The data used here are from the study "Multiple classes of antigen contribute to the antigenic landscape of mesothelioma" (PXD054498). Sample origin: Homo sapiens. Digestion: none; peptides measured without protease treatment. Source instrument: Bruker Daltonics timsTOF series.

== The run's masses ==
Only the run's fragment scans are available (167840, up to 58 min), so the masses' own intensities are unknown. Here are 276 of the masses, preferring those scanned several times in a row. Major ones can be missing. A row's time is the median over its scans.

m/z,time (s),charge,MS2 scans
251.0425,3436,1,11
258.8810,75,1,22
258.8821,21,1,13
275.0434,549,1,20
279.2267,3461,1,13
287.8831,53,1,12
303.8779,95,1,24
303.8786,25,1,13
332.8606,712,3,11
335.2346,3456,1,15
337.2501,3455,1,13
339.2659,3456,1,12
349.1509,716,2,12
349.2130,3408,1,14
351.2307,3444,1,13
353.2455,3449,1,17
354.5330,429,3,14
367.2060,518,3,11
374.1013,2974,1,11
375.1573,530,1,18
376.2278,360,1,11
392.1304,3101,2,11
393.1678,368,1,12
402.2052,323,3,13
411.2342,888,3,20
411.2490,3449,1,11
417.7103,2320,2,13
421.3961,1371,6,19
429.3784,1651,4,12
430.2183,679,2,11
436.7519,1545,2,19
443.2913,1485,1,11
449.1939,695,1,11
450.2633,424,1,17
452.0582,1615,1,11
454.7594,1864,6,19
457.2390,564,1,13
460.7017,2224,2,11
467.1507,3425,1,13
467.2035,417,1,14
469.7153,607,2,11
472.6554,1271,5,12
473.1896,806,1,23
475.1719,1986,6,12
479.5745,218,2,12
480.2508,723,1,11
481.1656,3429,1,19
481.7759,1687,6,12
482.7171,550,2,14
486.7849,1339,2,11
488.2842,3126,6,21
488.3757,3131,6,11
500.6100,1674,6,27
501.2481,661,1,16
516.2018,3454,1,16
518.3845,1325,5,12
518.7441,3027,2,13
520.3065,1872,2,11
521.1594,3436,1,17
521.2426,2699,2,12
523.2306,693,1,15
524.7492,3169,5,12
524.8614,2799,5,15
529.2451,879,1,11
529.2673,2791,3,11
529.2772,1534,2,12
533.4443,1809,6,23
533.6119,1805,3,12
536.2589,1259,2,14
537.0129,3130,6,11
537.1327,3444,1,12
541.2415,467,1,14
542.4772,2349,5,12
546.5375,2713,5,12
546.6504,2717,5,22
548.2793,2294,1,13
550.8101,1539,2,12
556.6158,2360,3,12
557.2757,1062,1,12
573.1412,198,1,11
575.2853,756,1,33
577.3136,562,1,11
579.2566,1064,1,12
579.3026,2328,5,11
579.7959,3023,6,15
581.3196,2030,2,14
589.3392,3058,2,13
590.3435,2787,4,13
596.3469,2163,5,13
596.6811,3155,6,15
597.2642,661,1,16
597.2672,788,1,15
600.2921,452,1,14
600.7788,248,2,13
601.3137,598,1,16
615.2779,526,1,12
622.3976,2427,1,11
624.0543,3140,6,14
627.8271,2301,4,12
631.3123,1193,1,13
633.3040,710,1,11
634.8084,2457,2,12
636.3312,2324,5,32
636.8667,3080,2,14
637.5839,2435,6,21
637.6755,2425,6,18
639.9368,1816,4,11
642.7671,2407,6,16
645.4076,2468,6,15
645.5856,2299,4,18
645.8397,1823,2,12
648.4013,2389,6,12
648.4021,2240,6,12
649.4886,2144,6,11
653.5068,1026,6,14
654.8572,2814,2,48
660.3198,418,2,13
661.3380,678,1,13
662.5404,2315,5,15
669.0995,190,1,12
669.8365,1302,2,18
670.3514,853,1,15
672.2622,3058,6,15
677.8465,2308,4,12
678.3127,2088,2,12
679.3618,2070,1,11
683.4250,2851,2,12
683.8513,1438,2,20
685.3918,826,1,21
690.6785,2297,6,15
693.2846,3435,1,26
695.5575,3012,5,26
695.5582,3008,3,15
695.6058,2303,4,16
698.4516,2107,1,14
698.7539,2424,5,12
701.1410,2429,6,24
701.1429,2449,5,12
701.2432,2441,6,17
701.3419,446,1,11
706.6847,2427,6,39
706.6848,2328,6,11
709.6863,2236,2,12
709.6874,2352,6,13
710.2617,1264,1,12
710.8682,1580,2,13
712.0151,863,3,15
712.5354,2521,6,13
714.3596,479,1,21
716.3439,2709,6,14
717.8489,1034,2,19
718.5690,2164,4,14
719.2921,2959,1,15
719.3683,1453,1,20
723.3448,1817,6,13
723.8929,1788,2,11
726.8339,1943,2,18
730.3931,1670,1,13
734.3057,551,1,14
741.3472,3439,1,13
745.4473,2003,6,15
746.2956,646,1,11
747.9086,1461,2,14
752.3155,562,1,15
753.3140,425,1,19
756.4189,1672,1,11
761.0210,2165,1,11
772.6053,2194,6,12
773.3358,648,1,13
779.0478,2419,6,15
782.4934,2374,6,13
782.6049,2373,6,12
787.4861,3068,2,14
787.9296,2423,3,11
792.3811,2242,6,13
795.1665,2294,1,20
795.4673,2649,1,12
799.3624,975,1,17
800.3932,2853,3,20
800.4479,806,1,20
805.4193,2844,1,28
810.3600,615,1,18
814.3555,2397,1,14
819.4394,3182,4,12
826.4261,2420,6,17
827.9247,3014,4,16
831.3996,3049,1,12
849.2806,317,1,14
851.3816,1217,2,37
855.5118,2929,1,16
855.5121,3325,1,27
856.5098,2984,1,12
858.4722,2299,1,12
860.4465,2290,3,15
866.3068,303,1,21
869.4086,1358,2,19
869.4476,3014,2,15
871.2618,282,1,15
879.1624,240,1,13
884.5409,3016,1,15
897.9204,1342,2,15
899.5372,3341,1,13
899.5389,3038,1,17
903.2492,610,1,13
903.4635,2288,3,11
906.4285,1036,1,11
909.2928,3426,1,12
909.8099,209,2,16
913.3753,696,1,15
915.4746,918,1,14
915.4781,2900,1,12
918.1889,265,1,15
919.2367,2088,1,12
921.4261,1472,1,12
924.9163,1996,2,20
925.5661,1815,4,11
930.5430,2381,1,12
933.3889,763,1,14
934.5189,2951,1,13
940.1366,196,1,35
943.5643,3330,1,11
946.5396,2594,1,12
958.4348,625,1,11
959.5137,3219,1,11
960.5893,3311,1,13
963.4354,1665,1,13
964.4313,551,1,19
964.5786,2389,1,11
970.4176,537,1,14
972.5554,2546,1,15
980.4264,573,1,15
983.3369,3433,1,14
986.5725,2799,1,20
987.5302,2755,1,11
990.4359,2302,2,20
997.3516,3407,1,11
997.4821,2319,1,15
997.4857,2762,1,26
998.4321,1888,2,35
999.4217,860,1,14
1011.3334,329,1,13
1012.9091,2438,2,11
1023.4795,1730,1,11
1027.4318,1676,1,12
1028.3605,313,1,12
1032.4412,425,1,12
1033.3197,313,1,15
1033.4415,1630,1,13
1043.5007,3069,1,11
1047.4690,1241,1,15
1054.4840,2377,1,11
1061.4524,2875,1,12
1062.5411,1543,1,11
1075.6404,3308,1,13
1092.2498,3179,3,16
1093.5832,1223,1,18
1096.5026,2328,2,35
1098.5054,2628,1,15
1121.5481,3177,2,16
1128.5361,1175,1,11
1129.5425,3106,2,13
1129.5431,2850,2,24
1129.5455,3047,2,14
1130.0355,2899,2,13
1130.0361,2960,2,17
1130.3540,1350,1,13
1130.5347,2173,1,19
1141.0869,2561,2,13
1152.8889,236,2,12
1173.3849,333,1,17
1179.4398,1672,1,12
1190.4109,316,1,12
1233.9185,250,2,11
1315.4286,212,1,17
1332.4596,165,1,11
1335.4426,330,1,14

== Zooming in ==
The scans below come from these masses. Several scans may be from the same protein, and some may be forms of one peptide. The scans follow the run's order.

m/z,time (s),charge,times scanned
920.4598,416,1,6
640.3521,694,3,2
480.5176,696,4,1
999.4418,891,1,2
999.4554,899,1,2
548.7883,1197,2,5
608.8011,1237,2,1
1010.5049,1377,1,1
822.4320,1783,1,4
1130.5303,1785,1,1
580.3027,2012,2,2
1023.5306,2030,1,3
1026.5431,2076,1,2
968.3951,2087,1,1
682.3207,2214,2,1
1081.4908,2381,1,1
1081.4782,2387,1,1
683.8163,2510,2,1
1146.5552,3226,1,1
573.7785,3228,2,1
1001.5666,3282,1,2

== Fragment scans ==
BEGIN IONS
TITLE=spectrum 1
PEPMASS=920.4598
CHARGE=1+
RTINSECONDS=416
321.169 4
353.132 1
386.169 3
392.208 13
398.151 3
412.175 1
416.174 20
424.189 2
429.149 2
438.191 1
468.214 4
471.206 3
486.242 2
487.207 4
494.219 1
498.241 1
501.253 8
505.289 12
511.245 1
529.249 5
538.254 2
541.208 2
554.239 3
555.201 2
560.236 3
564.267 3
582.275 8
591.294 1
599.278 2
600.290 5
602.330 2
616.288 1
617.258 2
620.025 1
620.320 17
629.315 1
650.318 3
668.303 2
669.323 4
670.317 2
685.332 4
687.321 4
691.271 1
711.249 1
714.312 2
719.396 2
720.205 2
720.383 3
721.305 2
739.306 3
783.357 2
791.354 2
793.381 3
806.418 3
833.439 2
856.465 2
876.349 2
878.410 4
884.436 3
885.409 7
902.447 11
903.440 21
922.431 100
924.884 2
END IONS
ID: NSVDIASSK
Estimated confidence: 0.99
Other contenders: n/a
Source protein: Selenocysteine insertion sequence-binding protein 2-like (SECISBP2L, Q93073)
Ions assigned: 321.169 (y3), 392.208 (y4), 398.151 (b4-H2O), 416.174 (b4), 501.253 (a5), 505.289 (y5), 511.245 (b5-H2O), 529.249 (b5), 582.275 (b6-H2O), 600.290 (b6), 620.320 (y6), 669.323 (b7-H2O), 670.317 (b7-NH3), 687.321 (b7), 719.396 (y7), 806.418 (y8), 902.447 (parent-H2O), 903.440 (parent-NH3)

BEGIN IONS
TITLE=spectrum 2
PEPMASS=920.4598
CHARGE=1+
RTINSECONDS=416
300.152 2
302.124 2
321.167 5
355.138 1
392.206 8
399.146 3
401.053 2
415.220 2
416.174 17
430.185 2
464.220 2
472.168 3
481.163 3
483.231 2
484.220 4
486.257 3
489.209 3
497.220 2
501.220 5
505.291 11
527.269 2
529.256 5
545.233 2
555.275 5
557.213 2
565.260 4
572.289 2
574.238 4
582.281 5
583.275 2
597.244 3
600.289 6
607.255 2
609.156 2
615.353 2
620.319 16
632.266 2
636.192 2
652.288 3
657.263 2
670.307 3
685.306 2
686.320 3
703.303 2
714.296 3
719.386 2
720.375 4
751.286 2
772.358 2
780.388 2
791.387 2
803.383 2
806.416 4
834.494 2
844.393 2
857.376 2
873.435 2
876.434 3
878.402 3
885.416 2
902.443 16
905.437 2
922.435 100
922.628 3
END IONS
The same precursor as scan 1 and at about the same time. Shared peaks include that scan's b4, b5, b6, y4, y5, y6, y7 and y8.
ID: NSVDIASSK
Estimated confidence: 0.99
Other contenders: n/a
Source protein: Selenocysteine insertion sequence-binding protein 2-like (SECISBP2L, Q93073)
Ions assigned: 300.152 (internal-DIA), 392.206 (y4), 399.146 (b4-NH3), 415.220 (internal-SVDI), 416.174 (b4), 505.291 (y5), 529.256 (b5), 572.289 (a6), 582.281 (b6-H2O), 583.275 (b6-H2O isotope), 600.289 (b6), 620.319 (y6), 670.307 (b7-NH3), 719.386 (y7), 806.416 (y8), 902.443 (parent-H2O)

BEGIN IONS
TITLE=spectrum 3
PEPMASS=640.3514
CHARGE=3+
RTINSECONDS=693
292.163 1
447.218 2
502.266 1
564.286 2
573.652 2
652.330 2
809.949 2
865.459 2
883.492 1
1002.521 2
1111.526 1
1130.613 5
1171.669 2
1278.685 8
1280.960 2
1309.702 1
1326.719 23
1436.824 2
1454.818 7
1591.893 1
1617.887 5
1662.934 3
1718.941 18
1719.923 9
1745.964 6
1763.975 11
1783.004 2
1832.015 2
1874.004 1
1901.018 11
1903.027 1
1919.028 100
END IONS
ID: SITYKPVKHGRPGIGATH
Estimated confidence: 0.99
Other contenders: n/a
Source protein: Small ribosomal subunit protein uS19 (RPS15, P62841)
Ions assigned: 447.218 (b4-H2O), 573.652 (y16+++), 652.330 (y7), 865.459 (y9), 1002.521 (y10), 1130.613 (y11), 1309.702 (y13-NH3), 1326.719 (y13), 1436.824 (y14-H2O), 1454.818 (y14), 1591.893 (b15), 1617.887 (y15), 1662.934 (b16), 1718.941 (y16), 1719.923 (y16 isotope), 1745.964 (b17-H2O), 1763.975 (b17), 1832.015 (y17), 1919.028 (parent)

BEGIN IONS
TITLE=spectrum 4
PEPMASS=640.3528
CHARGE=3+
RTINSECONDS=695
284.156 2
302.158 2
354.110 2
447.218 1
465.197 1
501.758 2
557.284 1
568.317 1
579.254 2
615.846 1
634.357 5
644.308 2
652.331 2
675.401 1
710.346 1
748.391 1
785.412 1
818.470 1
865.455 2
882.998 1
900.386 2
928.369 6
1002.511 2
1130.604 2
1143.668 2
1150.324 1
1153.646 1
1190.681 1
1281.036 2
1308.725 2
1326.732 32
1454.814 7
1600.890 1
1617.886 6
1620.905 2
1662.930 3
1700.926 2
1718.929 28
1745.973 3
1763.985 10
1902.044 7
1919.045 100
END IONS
The same precursor as scan 3 and at about the same time. Recurring here: that scan's y7, y9, y10, y11, y13, y14, y15 and y16.
ID: SITYKPVKHGRPGIGATH
Estimated confidence: 0.99
Other contenders: n/a
Source protein: Small ribosomal subunit protein uS19 (RPS15, P62841)
Ions assigned: 284.156 (b3-H2O), 447.218 (b4-H2O), 501.758 (y10++), 557.284 (y11-NH3++), 634.357 (b11++), 652.331 (y7), 675.401 (internal-PVKHGR), 865.455 (y9), 1002.511 (y10), 1130.604 (y11), 1308.725 (y13-H2O), 1326.732 (y13), 1454.814 (y14), 1617.886 (y15), 1662.930 (b16), 1700.926 (y16-H2O), 1718.929 (y16), 1745.973 (b17-H2O), 1763.985 (b17), 1919.045 (parent)

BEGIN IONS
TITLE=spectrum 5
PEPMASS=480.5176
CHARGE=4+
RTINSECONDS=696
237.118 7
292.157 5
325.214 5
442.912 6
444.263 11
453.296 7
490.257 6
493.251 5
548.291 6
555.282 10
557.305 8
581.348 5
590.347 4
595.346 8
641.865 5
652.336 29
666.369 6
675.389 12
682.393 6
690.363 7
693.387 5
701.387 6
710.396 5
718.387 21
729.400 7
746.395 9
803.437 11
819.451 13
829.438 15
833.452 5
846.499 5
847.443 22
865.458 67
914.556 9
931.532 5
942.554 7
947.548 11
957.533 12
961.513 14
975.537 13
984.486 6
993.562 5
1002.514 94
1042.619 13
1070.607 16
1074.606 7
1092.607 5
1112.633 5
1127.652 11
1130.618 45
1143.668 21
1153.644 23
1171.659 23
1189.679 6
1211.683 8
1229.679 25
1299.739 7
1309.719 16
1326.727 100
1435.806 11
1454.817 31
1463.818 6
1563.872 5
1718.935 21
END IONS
The same neutral mass as scan 4, in a different charge state and at about the same time. The peaks in common include that scan's y7, y9, y10, y11, y13, y14 and y16.
ID: SITYKPVKHGRPGIGATH
Estimated confidence: 0.99
Other contenders: n/a
Source protein: Small ribosomal subunit protein uS19 (RPS15, P62841)
Ions assigned: 442.912 (y13+++), 490.257 (internal-TYKP), 493.251 (y10-NH3++), 555.282 (y6), 557.305 (y11-NH3++), 652.336 (y7), 675.389 (internal-PVKHGR), 690.363 (b6), 847.443 (y9-H2O), 865.458 (y9), 984.486 (y10-H2O), 1002.514 (y10), 1130.618 (y11), 1211.683 (y12-H2O), 1229.679 (y12), 1309.719 (y13-NH3), 1326.727 (y13), 1454.817 (y14), 1718.935 (y16)

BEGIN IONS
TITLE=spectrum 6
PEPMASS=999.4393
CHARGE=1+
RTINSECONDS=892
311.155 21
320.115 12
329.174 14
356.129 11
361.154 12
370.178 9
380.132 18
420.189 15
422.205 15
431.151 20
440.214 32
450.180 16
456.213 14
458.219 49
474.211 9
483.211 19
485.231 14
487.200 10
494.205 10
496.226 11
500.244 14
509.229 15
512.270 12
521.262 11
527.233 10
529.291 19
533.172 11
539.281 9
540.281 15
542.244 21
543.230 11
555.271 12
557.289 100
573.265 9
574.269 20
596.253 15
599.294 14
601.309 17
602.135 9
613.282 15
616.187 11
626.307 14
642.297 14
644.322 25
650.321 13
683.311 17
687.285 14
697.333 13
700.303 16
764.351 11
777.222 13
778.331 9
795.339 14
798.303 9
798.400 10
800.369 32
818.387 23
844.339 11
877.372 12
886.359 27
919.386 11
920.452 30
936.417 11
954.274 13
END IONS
ID: EVASAVSSSY
Estimated confidence: 0.90
Other contenders: n/a
Source protein: Microtubule-associated protein 6 (MAP6, Q96JE9)
Ions assigned: 440.214 (b5-H2O), 458.219 (b5), 529.291 (a6), 539.281 (b6-H2O), 542.244 (y5), 557.289 (b6), 613.282 (y6), 626.307 (b7-H2O), 644.322 (b7), 700.303 (y7), 800.369 (b9-H2O), 818.387 (b9)

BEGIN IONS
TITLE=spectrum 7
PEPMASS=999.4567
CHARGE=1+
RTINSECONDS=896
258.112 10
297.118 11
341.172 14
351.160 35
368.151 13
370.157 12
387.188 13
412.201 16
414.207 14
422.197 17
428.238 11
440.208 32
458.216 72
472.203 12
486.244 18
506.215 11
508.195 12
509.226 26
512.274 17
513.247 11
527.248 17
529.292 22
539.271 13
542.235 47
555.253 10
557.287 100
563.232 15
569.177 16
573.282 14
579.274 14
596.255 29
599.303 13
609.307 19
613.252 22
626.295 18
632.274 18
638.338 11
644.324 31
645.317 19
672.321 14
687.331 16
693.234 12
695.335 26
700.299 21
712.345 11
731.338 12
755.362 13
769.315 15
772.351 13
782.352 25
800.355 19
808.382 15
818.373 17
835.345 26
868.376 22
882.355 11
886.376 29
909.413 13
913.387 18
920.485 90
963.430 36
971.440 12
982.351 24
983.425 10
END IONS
The same precursor as scan 6 and at about the same time. The peaks in common include that scan's b5, b6, b7, b9, y5 and y7.
ID: EVASAVSSSY
Estimated confidence: 0.99
Other contenders: n/a
Source protein: Microtubule-associated protein 6 (MAP6, Q96JE9)
Ions assigned: 387.188 (b4), 440.208 (b5-H2O), 458.216 (b5), 529.292 (a6), 539.271 (b6-H2O), 542.235 (y5), 557.287 (b6), 613.252 (y6), 626.295 (b7-H2O), 644.324 (b7), 645.317 (b7 isotope), 700.299 (y7), 731.338 (b8), 800.355 (b9-H2O), 818.373 (b9)

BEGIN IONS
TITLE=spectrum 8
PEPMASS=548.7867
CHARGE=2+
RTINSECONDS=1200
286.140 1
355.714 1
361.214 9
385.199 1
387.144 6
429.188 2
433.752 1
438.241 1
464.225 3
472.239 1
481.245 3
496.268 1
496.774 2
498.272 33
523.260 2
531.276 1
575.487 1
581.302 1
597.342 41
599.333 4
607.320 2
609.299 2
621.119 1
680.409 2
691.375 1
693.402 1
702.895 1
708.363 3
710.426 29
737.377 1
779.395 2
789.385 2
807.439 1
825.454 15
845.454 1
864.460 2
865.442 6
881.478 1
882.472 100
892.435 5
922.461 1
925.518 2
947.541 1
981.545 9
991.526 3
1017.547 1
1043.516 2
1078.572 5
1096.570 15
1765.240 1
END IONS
ID: DVGDIVHSVR
Estimated confidence: 0.99
Other contenders: n/a
Source protein: Lysine-specific demethylase 3A (KDM3A, Q9Y4C1)
Ions assigned: 286.140 (internal-GDI), 355.714 (y6++), 361.214 (y3), 385.199 (internal-VGDI), 387.144 (b4), 481.245 (y4-NH3), 498.272 (y4), 581.302 (b6-H2O), 597.342 (y5), 693.402 (y6-NH3), 710.426 (y6), 807.439 (y7-H2O), 825.454 (y7), 864.460 (y8-H2O), 865.442 (y8-NH3), 882.472 (y8), 922.461 (b9), 981.545 (y9), 1096.570 (parent)

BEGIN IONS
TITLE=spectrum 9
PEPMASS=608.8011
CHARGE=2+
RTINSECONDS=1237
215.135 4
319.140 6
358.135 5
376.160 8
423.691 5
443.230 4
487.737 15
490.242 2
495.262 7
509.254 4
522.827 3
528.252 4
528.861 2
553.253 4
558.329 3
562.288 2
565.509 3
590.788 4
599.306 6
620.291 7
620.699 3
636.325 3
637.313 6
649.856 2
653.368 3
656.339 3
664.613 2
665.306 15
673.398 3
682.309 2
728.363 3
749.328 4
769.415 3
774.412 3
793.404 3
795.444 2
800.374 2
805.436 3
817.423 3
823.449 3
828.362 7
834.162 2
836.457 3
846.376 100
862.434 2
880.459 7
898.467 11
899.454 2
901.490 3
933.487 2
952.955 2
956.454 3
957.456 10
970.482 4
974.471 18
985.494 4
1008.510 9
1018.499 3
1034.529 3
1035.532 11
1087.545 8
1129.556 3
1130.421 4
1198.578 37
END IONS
ID: EIKPEMIGHY
Estimated confidence: 0.99
Other contenders: n/a
Source protein: Small ribosomal subunit protein uS19 (RPS15, P62841)
Ions assigned: 215.135 (a2), 319.140 (y2), 376.160 (y3), 423.691 (y7++), 487.737 (y8++), 509.254 (b9-H2O++), 528.252 (internal-PEMIG), 620.291 (y5), 665.306 (internal-PEMIGH), 728.363 (b6), 749.328 (y6), 823.449 (b7-H2O), 828.362 (y7-H2O), 846.376 (y7), 880.459 (b8-H2O), 898.467 (b8), 956.454 (y8-H2O), 957.456 (y8-NH3), 974.471 (y8), 1018.499 (b9-NH3), 1035.532 (b9), 1087.545 (y9)

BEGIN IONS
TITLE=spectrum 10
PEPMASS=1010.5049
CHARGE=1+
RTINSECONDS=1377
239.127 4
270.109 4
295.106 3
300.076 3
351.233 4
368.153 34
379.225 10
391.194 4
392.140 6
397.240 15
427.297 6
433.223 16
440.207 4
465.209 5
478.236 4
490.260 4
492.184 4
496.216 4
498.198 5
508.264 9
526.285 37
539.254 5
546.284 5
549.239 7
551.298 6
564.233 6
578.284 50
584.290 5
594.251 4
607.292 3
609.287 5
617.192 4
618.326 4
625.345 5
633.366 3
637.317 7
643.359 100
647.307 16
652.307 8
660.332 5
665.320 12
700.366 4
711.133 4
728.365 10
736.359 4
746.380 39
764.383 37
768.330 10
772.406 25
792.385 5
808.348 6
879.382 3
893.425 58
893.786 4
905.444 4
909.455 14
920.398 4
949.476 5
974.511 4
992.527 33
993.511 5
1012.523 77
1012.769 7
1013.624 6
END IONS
ID: THEPISVEV
Estimated confidence: 0.99
Other contenders: n/a
Source protein: Selenocysteine insertion sequence-binding protein 2-like (SECISBP2L, Q93073)
Ions assigned: 368.153 (b3), 397.240 (internal-PISV), 433.223 (y4), 465.209 (b4), 526.285 (internal-PISVE), 578.284 (b5), 625.345 (y6-H2O), 637.317 (a6), 643.359 (y6), 647.307 (b6-H2O), 665.320 (b6), 746.380 (b7-H2O), 764.383 (b7), 772.406 (y7), 893.425 (b8), 909.455 (y8)

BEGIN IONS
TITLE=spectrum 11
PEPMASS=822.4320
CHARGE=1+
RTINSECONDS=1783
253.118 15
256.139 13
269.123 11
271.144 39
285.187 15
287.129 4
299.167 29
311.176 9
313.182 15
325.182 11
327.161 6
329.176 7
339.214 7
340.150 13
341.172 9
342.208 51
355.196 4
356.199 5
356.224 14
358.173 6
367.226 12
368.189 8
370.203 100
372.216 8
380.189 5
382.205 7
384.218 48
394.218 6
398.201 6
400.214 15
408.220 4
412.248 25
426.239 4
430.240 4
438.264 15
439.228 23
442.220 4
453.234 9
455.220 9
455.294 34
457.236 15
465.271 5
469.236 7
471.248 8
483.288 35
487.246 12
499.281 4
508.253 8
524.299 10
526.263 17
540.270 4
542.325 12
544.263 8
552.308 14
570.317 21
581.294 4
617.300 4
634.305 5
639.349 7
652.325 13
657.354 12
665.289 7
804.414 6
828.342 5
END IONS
ID: AVAGAISSF
Estimated confidence: 0.98
Other contenders: n/a
Source protein: CD99 antigen (CD99, P14209)
Ions assigned: 253.118 (y2), 299.167 (b4), 313.182 (internal-AGAI), 329.176 (internal-GAIS), 340.150 (y3), 342.208 (a5), 370.203 (b5), 453.234 (y4), 455.294 (a6), 465.271 (b6-H2O), 483.288 (b6), 542.325 (a7), 552.308 (b7-H2O), 570.317 (b7), 581.294 (y6), 634.305 (y7-H2O), 639.349 (b8-H2O), 652.325 (y7), 657.354 (b8), 804.414 (parent-H2O)

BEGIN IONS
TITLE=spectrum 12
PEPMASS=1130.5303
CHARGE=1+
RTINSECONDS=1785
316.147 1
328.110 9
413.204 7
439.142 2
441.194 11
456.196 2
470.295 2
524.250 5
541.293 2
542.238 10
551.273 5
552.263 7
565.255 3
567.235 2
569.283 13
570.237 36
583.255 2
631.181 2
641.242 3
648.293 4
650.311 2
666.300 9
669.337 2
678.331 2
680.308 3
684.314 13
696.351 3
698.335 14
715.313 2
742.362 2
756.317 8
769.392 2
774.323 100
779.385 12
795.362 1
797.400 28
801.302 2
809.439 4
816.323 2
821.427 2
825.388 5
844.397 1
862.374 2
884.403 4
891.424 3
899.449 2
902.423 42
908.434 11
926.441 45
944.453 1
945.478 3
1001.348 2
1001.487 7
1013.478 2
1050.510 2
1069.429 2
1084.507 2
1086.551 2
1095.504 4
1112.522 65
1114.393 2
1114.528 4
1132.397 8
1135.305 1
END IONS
ID: EVKPDDLEW
Estimated confidence: 0.99
Other contenders: n/a
Source protein: Selenocysteine insertion sequence-binding protein 2-like (SECISBP2L, Q93073)
Ions assigned: 328.110 (internal-PDD), 441.194 (internal-PDDL), 541.293 (a5), 551.273 (b5-H2O), 552.263 (b5-NH3), 569.283 (b5), 570.237 (internal-PDDLE), 666.300 (b6-H2O), 684.314 (b6), 756.317 (y6-H2O), 774.323 (y6), 779.385 (b7-H2O), 797.400 (b7), 884.403 (y7-H2O), 902.423 (y7), 908.434 (b8-H2O), 926.441 (b8), 1001.487 (y8), 1112.522 (parent-H2O)

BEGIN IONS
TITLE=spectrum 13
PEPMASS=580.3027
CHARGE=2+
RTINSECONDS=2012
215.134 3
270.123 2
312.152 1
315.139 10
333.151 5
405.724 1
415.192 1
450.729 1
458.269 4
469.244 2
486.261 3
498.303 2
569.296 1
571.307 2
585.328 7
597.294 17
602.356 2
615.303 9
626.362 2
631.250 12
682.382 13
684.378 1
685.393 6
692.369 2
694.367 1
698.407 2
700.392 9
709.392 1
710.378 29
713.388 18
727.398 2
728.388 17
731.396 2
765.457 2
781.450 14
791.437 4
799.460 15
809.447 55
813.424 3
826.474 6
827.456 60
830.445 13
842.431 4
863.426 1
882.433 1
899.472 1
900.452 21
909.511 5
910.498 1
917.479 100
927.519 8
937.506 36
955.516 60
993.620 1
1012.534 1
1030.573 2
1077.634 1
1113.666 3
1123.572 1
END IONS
ID: EISERIVQW
Estimated confidence: 0.99
Other contenders: n/a
Source protein: Lysine-specific demethylase 3A (KDM3A, Q9Y4C1)
Ions assigned: 215.134 (a2), 312.152 (b3-H2O), 315.139 (y2-H2O), 333.151 (y2), 405.724 (b7-NH3++), 415.192 (y3-NH3), 450.729 (y7-NH3++), 486.261 (internal-ISER), 498.303 (internal-ERIV), 571.307 (parent-H2O++), 597.294 (b5-H2O), 615.303 (b5), 684.378 (y5-NH3), 700.392 (a6), 710.378 (b6-H2O), 728.388 (b6), 799.460 (a7), 809.447 (b7-H2O), 813.424 (y6-NH3), 827.456 (b7), 830.445 (y6), 899.472 (y7-H2O), 900.452 (y7-NH3), 917.479 (y7), 927.519 (a8), 937.506 (b8-H2O), 955.516 (b8), 1012.534 (y8-H2O), 1030.573 (y8)

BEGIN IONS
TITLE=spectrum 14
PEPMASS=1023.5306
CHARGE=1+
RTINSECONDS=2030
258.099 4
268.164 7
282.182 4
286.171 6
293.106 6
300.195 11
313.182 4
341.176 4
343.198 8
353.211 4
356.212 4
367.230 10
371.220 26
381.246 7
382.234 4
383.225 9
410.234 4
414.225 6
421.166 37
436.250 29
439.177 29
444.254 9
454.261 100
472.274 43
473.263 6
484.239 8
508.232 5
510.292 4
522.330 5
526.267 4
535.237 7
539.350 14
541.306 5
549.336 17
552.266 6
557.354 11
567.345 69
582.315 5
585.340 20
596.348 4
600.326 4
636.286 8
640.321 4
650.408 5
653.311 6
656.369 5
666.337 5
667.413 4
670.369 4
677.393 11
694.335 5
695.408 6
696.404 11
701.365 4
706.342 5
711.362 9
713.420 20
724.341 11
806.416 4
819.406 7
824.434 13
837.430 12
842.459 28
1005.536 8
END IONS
ID: SVIATIQEY
Estimated confidence: 0.99
Other contenders: n/a
Source protein: Nesprin-3 (SYNE3, Q6ZMZ3)
Ions assigned: 268.164 (internal-IAT-H2O), 286.171 (internal-IAT), 300.195 (b3), 343.198 (internal-TIQ), 353.211 (b4-H2O), 371.220 (b4), 421.166 (y3-H2O), 439.177 (y3), 454.261 (b5-H2O), 472.274 (b5), 535.237 (y4-NH3), 552.266 (y4), 557.354 (a6), 567.345 (b6-H2O), 585.340 (b6), 636.286 (y5-NH3), 653.311 (y5), 695.408 (b7-H2O), 696.404 (b7-NH3), 706.342 (y6-H2O), 713.420 (b7), 724.341 (y6), 819.406 (y7-H2O), 824.434 (b8-H2O), 837.430 (y7), 842.459 (b8), 1005.536 (parent-H2O)

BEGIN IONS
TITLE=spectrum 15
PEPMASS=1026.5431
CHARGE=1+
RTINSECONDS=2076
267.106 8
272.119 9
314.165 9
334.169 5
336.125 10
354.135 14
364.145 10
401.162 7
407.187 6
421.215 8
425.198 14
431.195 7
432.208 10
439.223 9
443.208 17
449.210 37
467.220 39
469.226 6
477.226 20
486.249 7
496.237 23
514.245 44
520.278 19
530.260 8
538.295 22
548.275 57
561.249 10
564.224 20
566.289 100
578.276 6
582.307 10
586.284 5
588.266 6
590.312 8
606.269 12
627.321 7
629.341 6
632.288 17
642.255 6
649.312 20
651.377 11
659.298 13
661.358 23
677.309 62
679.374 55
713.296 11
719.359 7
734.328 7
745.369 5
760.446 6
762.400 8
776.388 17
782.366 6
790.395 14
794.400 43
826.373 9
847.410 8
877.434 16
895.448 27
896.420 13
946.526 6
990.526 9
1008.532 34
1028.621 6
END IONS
ID: EHSLVIDTL
Estimated confidence: 0.99
Other contenders: n/a
Source protein: Prefoldin subunit 2 (PFDN2, Q9UHV9)
Ions assigned: 267.106 (b2), 354.135 (b3), 439.223 (a4), 449.210 (b4-H2O), 467.220 (b4), 538.295 (a5), 548.275 (b5-H2O), 566.289 (b5), 651.377 (a6), 661.358 (b6-H2O), 679.374 (b6), 760.446 (y7), 776.388 (b7-H2O), 794.400 (b7), 877.434 (b8-H2O), 895.448 (b8), 1008.532 (parent-H2O)

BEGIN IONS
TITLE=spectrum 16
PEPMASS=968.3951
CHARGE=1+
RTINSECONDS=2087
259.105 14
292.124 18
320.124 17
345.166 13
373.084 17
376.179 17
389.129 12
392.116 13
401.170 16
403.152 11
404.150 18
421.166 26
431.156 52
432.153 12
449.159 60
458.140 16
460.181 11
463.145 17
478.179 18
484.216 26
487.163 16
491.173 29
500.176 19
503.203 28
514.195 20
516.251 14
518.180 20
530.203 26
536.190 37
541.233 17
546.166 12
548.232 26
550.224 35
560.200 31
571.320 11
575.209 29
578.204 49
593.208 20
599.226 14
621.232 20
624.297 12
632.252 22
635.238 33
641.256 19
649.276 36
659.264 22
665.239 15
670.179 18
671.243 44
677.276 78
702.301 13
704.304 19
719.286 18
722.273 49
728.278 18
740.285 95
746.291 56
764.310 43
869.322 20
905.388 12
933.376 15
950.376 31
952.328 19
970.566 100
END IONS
ID: VEFDGESW
Estimated confidence: 0.99
Other contenders: n/a
Source protein: Lysine-specific demethylase 3A (KDM3A, Q9Y4C1)
Ions assigned: 292.124 (y2), 320.124 (internal-FDG), 376.179 (b3), 389.129 (internal-DGES), 403.152 (y3-H2O), 421.166 (y3), 449.159 (internal-EFDG), 460.181 (y4-H2O), 478.179 (y4), 530.203 (b5-H2O), 548.232 (b5), 575.209 (y5-H2O), 593.208 (y5), 649.276 (a6), 659.264 (b6-H2O), 677.276 (b6), 722.273 (y6-H2O), 740.285 (y6), 746.291 (b7-H2O), 764.310 (b7), 869.322 (y7), 950.376 (parent-H2O)

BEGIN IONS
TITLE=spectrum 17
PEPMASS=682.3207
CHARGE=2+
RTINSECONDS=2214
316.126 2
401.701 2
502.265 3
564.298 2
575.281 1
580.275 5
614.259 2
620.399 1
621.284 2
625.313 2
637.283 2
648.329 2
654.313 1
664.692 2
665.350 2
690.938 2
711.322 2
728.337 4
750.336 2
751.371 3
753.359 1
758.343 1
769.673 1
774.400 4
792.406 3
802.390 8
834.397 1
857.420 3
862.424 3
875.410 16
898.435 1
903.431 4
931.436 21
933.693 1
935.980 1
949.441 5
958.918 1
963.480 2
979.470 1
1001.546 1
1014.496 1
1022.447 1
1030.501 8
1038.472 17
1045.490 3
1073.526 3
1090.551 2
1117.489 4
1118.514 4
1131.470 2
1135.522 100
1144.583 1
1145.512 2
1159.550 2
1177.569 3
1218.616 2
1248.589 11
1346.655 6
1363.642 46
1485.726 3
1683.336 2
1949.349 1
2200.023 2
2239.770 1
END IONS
ID: DLPYFRTHEW
Estimated confidence: 0.99
Other contenders: n/a
Source protein: Zinc finger protein 625 (ZNF625, Q96I27)
Ions assigned: 316.126 (y2-H2O), 580.275 (b9++), 711.322 (y5-NH3), 728.337 (y5), 792.406 (b6), 802.390 (internal-PYFRTH), 875.410 (y6), 1030.501 (b8), 1038.472 (y7), 1135.522 (y8), 1159.550 (b9), 1248.589 (y9), 1363.642 (parent)

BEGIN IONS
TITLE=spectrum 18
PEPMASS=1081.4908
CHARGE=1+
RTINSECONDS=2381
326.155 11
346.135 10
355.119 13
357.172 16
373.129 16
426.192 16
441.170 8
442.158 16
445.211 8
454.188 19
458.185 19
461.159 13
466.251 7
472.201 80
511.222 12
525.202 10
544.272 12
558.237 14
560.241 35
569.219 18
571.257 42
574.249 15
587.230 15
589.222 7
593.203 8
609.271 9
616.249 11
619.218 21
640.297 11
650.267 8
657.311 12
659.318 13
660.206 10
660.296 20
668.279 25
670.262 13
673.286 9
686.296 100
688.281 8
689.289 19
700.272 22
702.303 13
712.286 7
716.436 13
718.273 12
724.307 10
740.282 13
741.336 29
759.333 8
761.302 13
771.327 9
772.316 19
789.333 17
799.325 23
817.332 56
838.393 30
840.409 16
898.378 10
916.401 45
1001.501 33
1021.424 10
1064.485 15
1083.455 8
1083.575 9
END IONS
ID: VEQDVDMVF
Estimated confidence: 0.90
Other contenders: n/a
Source protein: Pyruvate kinase PKM (PKM, P14618)
Ions assigned: 346.135 (internal-VDM), 355.119 (internal-EQD-H2O), 357.172 (b3), 373.129 (internal-EQD), 445.211 (internal-VDMV), 454.188 (b4-H2O), 458.185 (internal-QDVD), 461.159 (internal-DVDM), 472.201 (b4), 511.222 (y4), 571.257 (b5), 668.279 (b6-H2O), 686.296 (b6), 789.333 (a7), 799.325 (b7-H2O), 817.332 (b7), 898.378 (b8-H2O), 916.401 (b8)

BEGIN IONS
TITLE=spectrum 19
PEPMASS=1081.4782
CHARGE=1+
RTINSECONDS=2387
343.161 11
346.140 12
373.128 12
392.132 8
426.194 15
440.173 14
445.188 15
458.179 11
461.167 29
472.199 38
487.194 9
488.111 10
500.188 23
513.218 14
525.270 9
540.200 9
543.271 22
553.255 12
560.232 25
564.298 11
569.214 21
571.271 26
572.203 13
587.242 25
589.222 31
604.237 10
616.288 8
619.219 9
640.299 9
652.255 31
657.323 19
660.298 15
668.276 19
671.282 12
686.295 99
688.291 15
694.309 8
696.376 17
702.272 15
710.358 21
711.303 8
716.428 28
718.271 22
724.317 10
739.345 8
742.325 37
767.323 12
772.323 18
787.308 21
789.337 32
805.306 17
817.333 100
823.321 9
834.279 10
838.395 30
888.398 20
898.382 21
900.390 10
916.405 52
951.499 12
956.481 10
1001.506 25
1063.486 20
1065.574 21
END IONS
Same precursor as scan 18 and at about the same time. Shared peaks include that scan's b4, b5, b6, b7 and b8.
ID: VEQDVDMVF
Estimated confidence: 0.99
Other contenders: n/a
Source protein: Pyruvate kinase PKM (PKM, P14618)
Ions assigned: 343.161 (internal-QDV), 346.140 (internal-VDM), 373.128 (internal-EQD), 458.179 (internal-QDVD), 461.167 (internal-DVDM), 472.199 (b4), 543.271 (a5), 553.255 (b5-H2O), 571.271 (b5), 668.276 (b6-H2O), 686.295 (b6), 789.337 (a7), 817.333 (b7), 888.398 (a8), 898.382 (b8-H2O), 916.405 (b8), 1063.486 (parent-H2O)

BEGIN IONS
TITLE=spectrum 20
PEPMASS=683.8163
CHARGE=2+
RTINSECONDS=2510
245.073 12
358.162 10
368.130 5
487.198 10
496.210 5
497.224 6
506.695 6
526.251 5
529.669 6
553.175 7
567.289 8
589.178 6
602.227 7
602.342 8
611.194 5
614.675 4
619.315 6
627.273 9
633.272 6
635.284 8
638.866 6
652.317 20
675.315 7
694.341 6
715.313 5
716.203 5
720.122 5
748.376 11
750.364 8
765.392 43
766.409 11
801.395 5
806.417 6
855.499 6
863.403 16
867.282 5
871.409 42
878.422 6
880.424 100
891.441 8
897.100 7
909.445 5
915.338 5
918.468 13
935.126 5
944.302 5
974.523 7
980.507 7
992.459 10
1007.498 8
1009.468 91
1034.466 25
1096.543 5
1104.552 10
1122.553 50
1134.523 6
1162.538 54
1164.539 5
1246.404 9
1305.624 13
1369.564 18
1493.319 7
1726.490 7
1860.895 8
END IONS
ID: DELEDLRYQW
Estimated confidence: 0.99
Other contenders: n/a
Source protein: Nesprin-3 (SYNE3, Q6ZMZ3)
Ions assigned: 245.073 (b2), 358.162 (b3), 487.198 (b4), 496.210 (y3), 602.227 (b5), 635.284 (y4-NH3), 652.317 (y4), 675.315 (parent-NH3++), 715.313 (b6), 748.376 (y5-NH3), 765.392 (y5), 863.403 (y6-NH3), 871.409 (b7), 880.424 (y6), 992.459 (y7-NH3), 1009.468 (y7), 1034.466 (b8), 1104.552 (y8-H2O), 1122.553 (y8), 1134.523 (a9), 1162.538 (b9)

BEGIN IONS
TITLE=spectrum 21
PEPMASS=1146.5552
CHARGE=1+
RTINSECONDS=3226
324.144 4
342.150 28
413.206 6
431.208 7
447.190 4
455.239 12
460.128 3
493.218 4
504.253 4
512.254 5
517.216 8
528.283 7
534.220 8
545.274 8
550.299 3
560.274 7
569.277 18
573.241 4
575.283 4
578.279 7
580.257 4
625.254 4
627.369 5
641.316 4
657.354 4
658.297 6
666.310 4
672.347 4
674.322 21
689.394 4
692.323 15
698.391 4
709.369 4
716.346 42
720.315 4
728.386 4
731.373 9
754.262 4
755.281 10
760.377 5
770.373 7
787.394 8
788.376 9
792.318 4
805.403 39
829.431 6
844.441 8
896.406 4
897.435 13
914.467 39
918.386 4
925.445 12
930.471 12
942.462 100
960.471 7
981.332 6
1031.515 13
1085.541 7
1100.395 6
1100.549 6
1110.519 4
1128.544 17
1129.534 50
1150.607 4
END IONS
ID: DTTIFNLHW
Estimated confidence: 0.99
Other contenders: n/a
Source protein: Lysine-specific demethylase 3A (KDM3A, Q9Y4C1)
Ions assigned: 324.144 (y2-H2O), 342.150 (y2), 413.206 (b4-H2O), 431.208 (b4), 455.239 (y3), 512.254 (internal-FNLH), 560.274 (b5-H2O), 569.277 (y4), 578.279 (b5), 674.322 (b6-H2O), 692.323 (b6), 716.346 (y5), 787.394 (b7-H2O), 788.376 (b7-NH3), 805.403 (b7), 829.431 (y6), 914.467 (a8), 925.445 (b8-NH3), 930.471 (y7), 942.462 (b8), 1031.515 (y8), 1128.544 (parent-H2O), 1129.534 (parent-NH3)

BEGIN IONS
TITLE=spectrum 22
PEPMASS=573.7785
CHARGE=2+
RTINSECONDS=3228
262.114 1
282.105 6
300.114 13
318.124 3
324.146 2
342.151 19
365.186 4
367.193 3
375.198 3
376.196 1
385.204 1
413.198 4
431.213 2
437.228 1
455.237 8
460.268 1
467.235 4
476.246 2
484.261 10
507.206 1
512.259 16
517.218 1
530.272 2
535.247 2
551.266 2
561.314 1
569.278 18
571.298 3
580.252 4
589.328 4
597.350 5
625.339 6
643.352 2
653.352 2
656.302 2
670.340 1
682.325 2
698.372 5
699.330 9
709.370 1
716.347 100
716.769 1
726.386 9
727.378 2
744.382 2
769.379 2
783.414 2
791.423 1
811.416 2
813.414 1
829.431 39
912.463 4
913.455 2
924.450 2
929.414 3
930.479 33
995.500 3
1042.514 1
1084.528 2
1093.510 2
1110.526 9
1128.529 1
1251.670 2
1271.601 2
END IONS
The same neutral mass as scan 21, at another charge and at about the same time. The peaks in common include scan 21's b4, y2, y3, y4, y5, y6 and y7.
ID: DTTIFNLHW
Estimated confidence: 0.99
Other contenders: n/a
Source protein: Lysine-specific demethylase 3A (KDM3A, Q9Y4C1)
Ions assigned: 262.114 (internal-FN), 300.114 (b3-H2O), 318.124 (b3), 324.146 (y2-H2O), 342.151 (y2), 365.186 (internal-NLH), 375.198 (internal-IFN), 376.196 (internal-IFN isotope), 413.198 (b4-H2O), 431.213 (b4), 437.228 (y3-H2O), 455.237 (y3), 476.246 (internal-TIFN), 512.259 (internal-FNLH), 551.266 (y4-H2O), 569.278 (y4), 699.330 (y5-NH3), 716.347 (y5), 829.431 (y6), 912.463 (y7-H2O), 913.455 (y7-NH3), 924.450 (b8-H2O), 930.479 (y7)

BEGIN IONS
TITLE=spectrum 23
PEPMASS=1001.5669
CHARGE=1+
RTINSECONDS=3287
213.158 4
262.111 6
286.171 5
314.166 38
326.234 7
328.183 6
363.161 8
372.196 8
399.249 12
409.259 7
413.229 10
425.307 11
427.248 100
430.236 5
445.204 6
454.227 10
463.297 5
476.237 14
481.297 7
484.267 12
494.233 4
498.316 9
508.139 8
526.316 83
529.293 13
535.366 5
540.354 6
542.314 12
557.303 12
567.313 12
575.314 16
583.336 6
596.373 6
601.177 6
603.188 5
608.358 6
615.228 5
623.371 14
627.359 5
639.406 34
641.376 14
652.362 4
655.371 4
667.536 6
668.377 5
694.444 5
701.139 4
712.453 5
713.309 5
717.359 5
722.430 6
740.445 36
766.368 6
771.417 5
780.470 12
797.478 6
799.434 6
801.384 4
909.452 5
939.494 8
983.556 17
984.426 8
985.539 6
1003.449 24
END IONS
ID: DVVIVLTGW
Estimated confidence: 0.99
Other contenders: n/a
Source protein: Pyruvate kinase PKM (PKM, P14618)
Ions assigned: 213.158 (internal-VI), 262.111 (y2), 286.171 (a3), 314.166 (b3), 326.234 (internal-IVL), 363.161 (y3), 399.249 (a4), 425.307 (internal-VIVL), 427.248 (b4), 476.237 (y4), 498.316 (a5), 526.316 (b5), 557.303 (y5-H2O), 575.314 (y5), 639.406 (b6), 712.453 (a7), 722.430 (b7-H2O), 740.445 (b7), 797.478 (b8), 983.556 (parent-H2O)

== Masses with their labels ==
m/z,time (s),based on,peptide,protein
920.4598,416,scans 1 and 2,NSVDIASSK,SECISBP2L
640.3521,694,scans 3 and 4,SITYKPVKHGRPGIGATH,RPS15
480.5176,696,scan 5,SITYKPVKHGRPGIGATH,RPS15
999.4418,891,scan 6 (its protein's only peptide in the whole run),EVASAVSSSY,MAP6 (rests on one peptide)
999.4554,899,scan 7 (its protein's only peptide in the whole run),EVASAVSSSY,MAP6 (rests on one peptide)
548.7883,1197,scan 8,DVGDIVHSVR,KDM3A
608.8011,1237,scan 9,EIKPEMIGHY,RPS15
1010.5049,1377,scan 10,THEPISVEV,SECISBP2L
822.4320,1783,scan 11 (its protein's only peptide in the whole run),AVAGAISSF,CD99 (rests on one peptide)
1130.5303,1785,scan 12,EVKPDDLEW,SECISBP2L
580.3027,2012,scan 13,EISERIVQW,KDM3A
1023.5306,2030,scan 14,SVIATIQEY,SYNE3
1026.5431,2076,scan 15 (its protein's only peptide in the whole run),EHSLVIDTL,PFDN2 (rests on one peptide)
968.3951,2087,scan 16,VEFDGESW,KDM3A
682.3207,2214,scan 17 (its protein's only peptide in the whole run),DLPYFRTHEW,ZNF625 (rests on one peptide)
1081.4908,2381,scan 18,VEQDVDMVF,PKM
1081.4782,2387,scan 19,VEQDVDMVF,PKM
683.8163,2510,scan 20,DELEDLRYQW,SYNE3
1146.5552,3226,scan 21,DTTIFNLHW,KDM3A
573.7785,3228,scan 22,DTTIFNLHW,KDM3A
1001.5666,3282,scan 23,DVVIVLTGW,PKM

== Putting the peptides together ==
- Scans 1, 2, 10 and 12: 3 peptides of Selenocysteine insertion sequence-binding protein 2-like (SECISBP2L, Q93073). These scans cover residues 549-557, 945-953 and 1003-1011 of its 1101 residues.
- Scans 3, 4, 5 and 9: 2 peptides of Small ribosomal subunit protein uS19 (RPS15, P62841). These scans cover residues 106-115 and 120-137 of its 145 residues.
- Scans 8, 13, 16, 21 and 22: 4 peptides of Lysine-specific demethylase 3A (KDM3A, Q9Y4C1). These scans cover residues 65-72, 103-111, 666-674 and 733-742 of its 1321 residues.
- Scans 14 and 20: 2 peptides of Nesprin-3 (SYNE3, Q6ZMZ3). These scans cover residues 415-423 and 873-882 of its 975 residues.
- Scans 18, 19 and 23: 2 peptides of Pyruvate kinase PKM (PKM, P14618). These scans cover residues 233-241 and 507-515 of its 531 residues.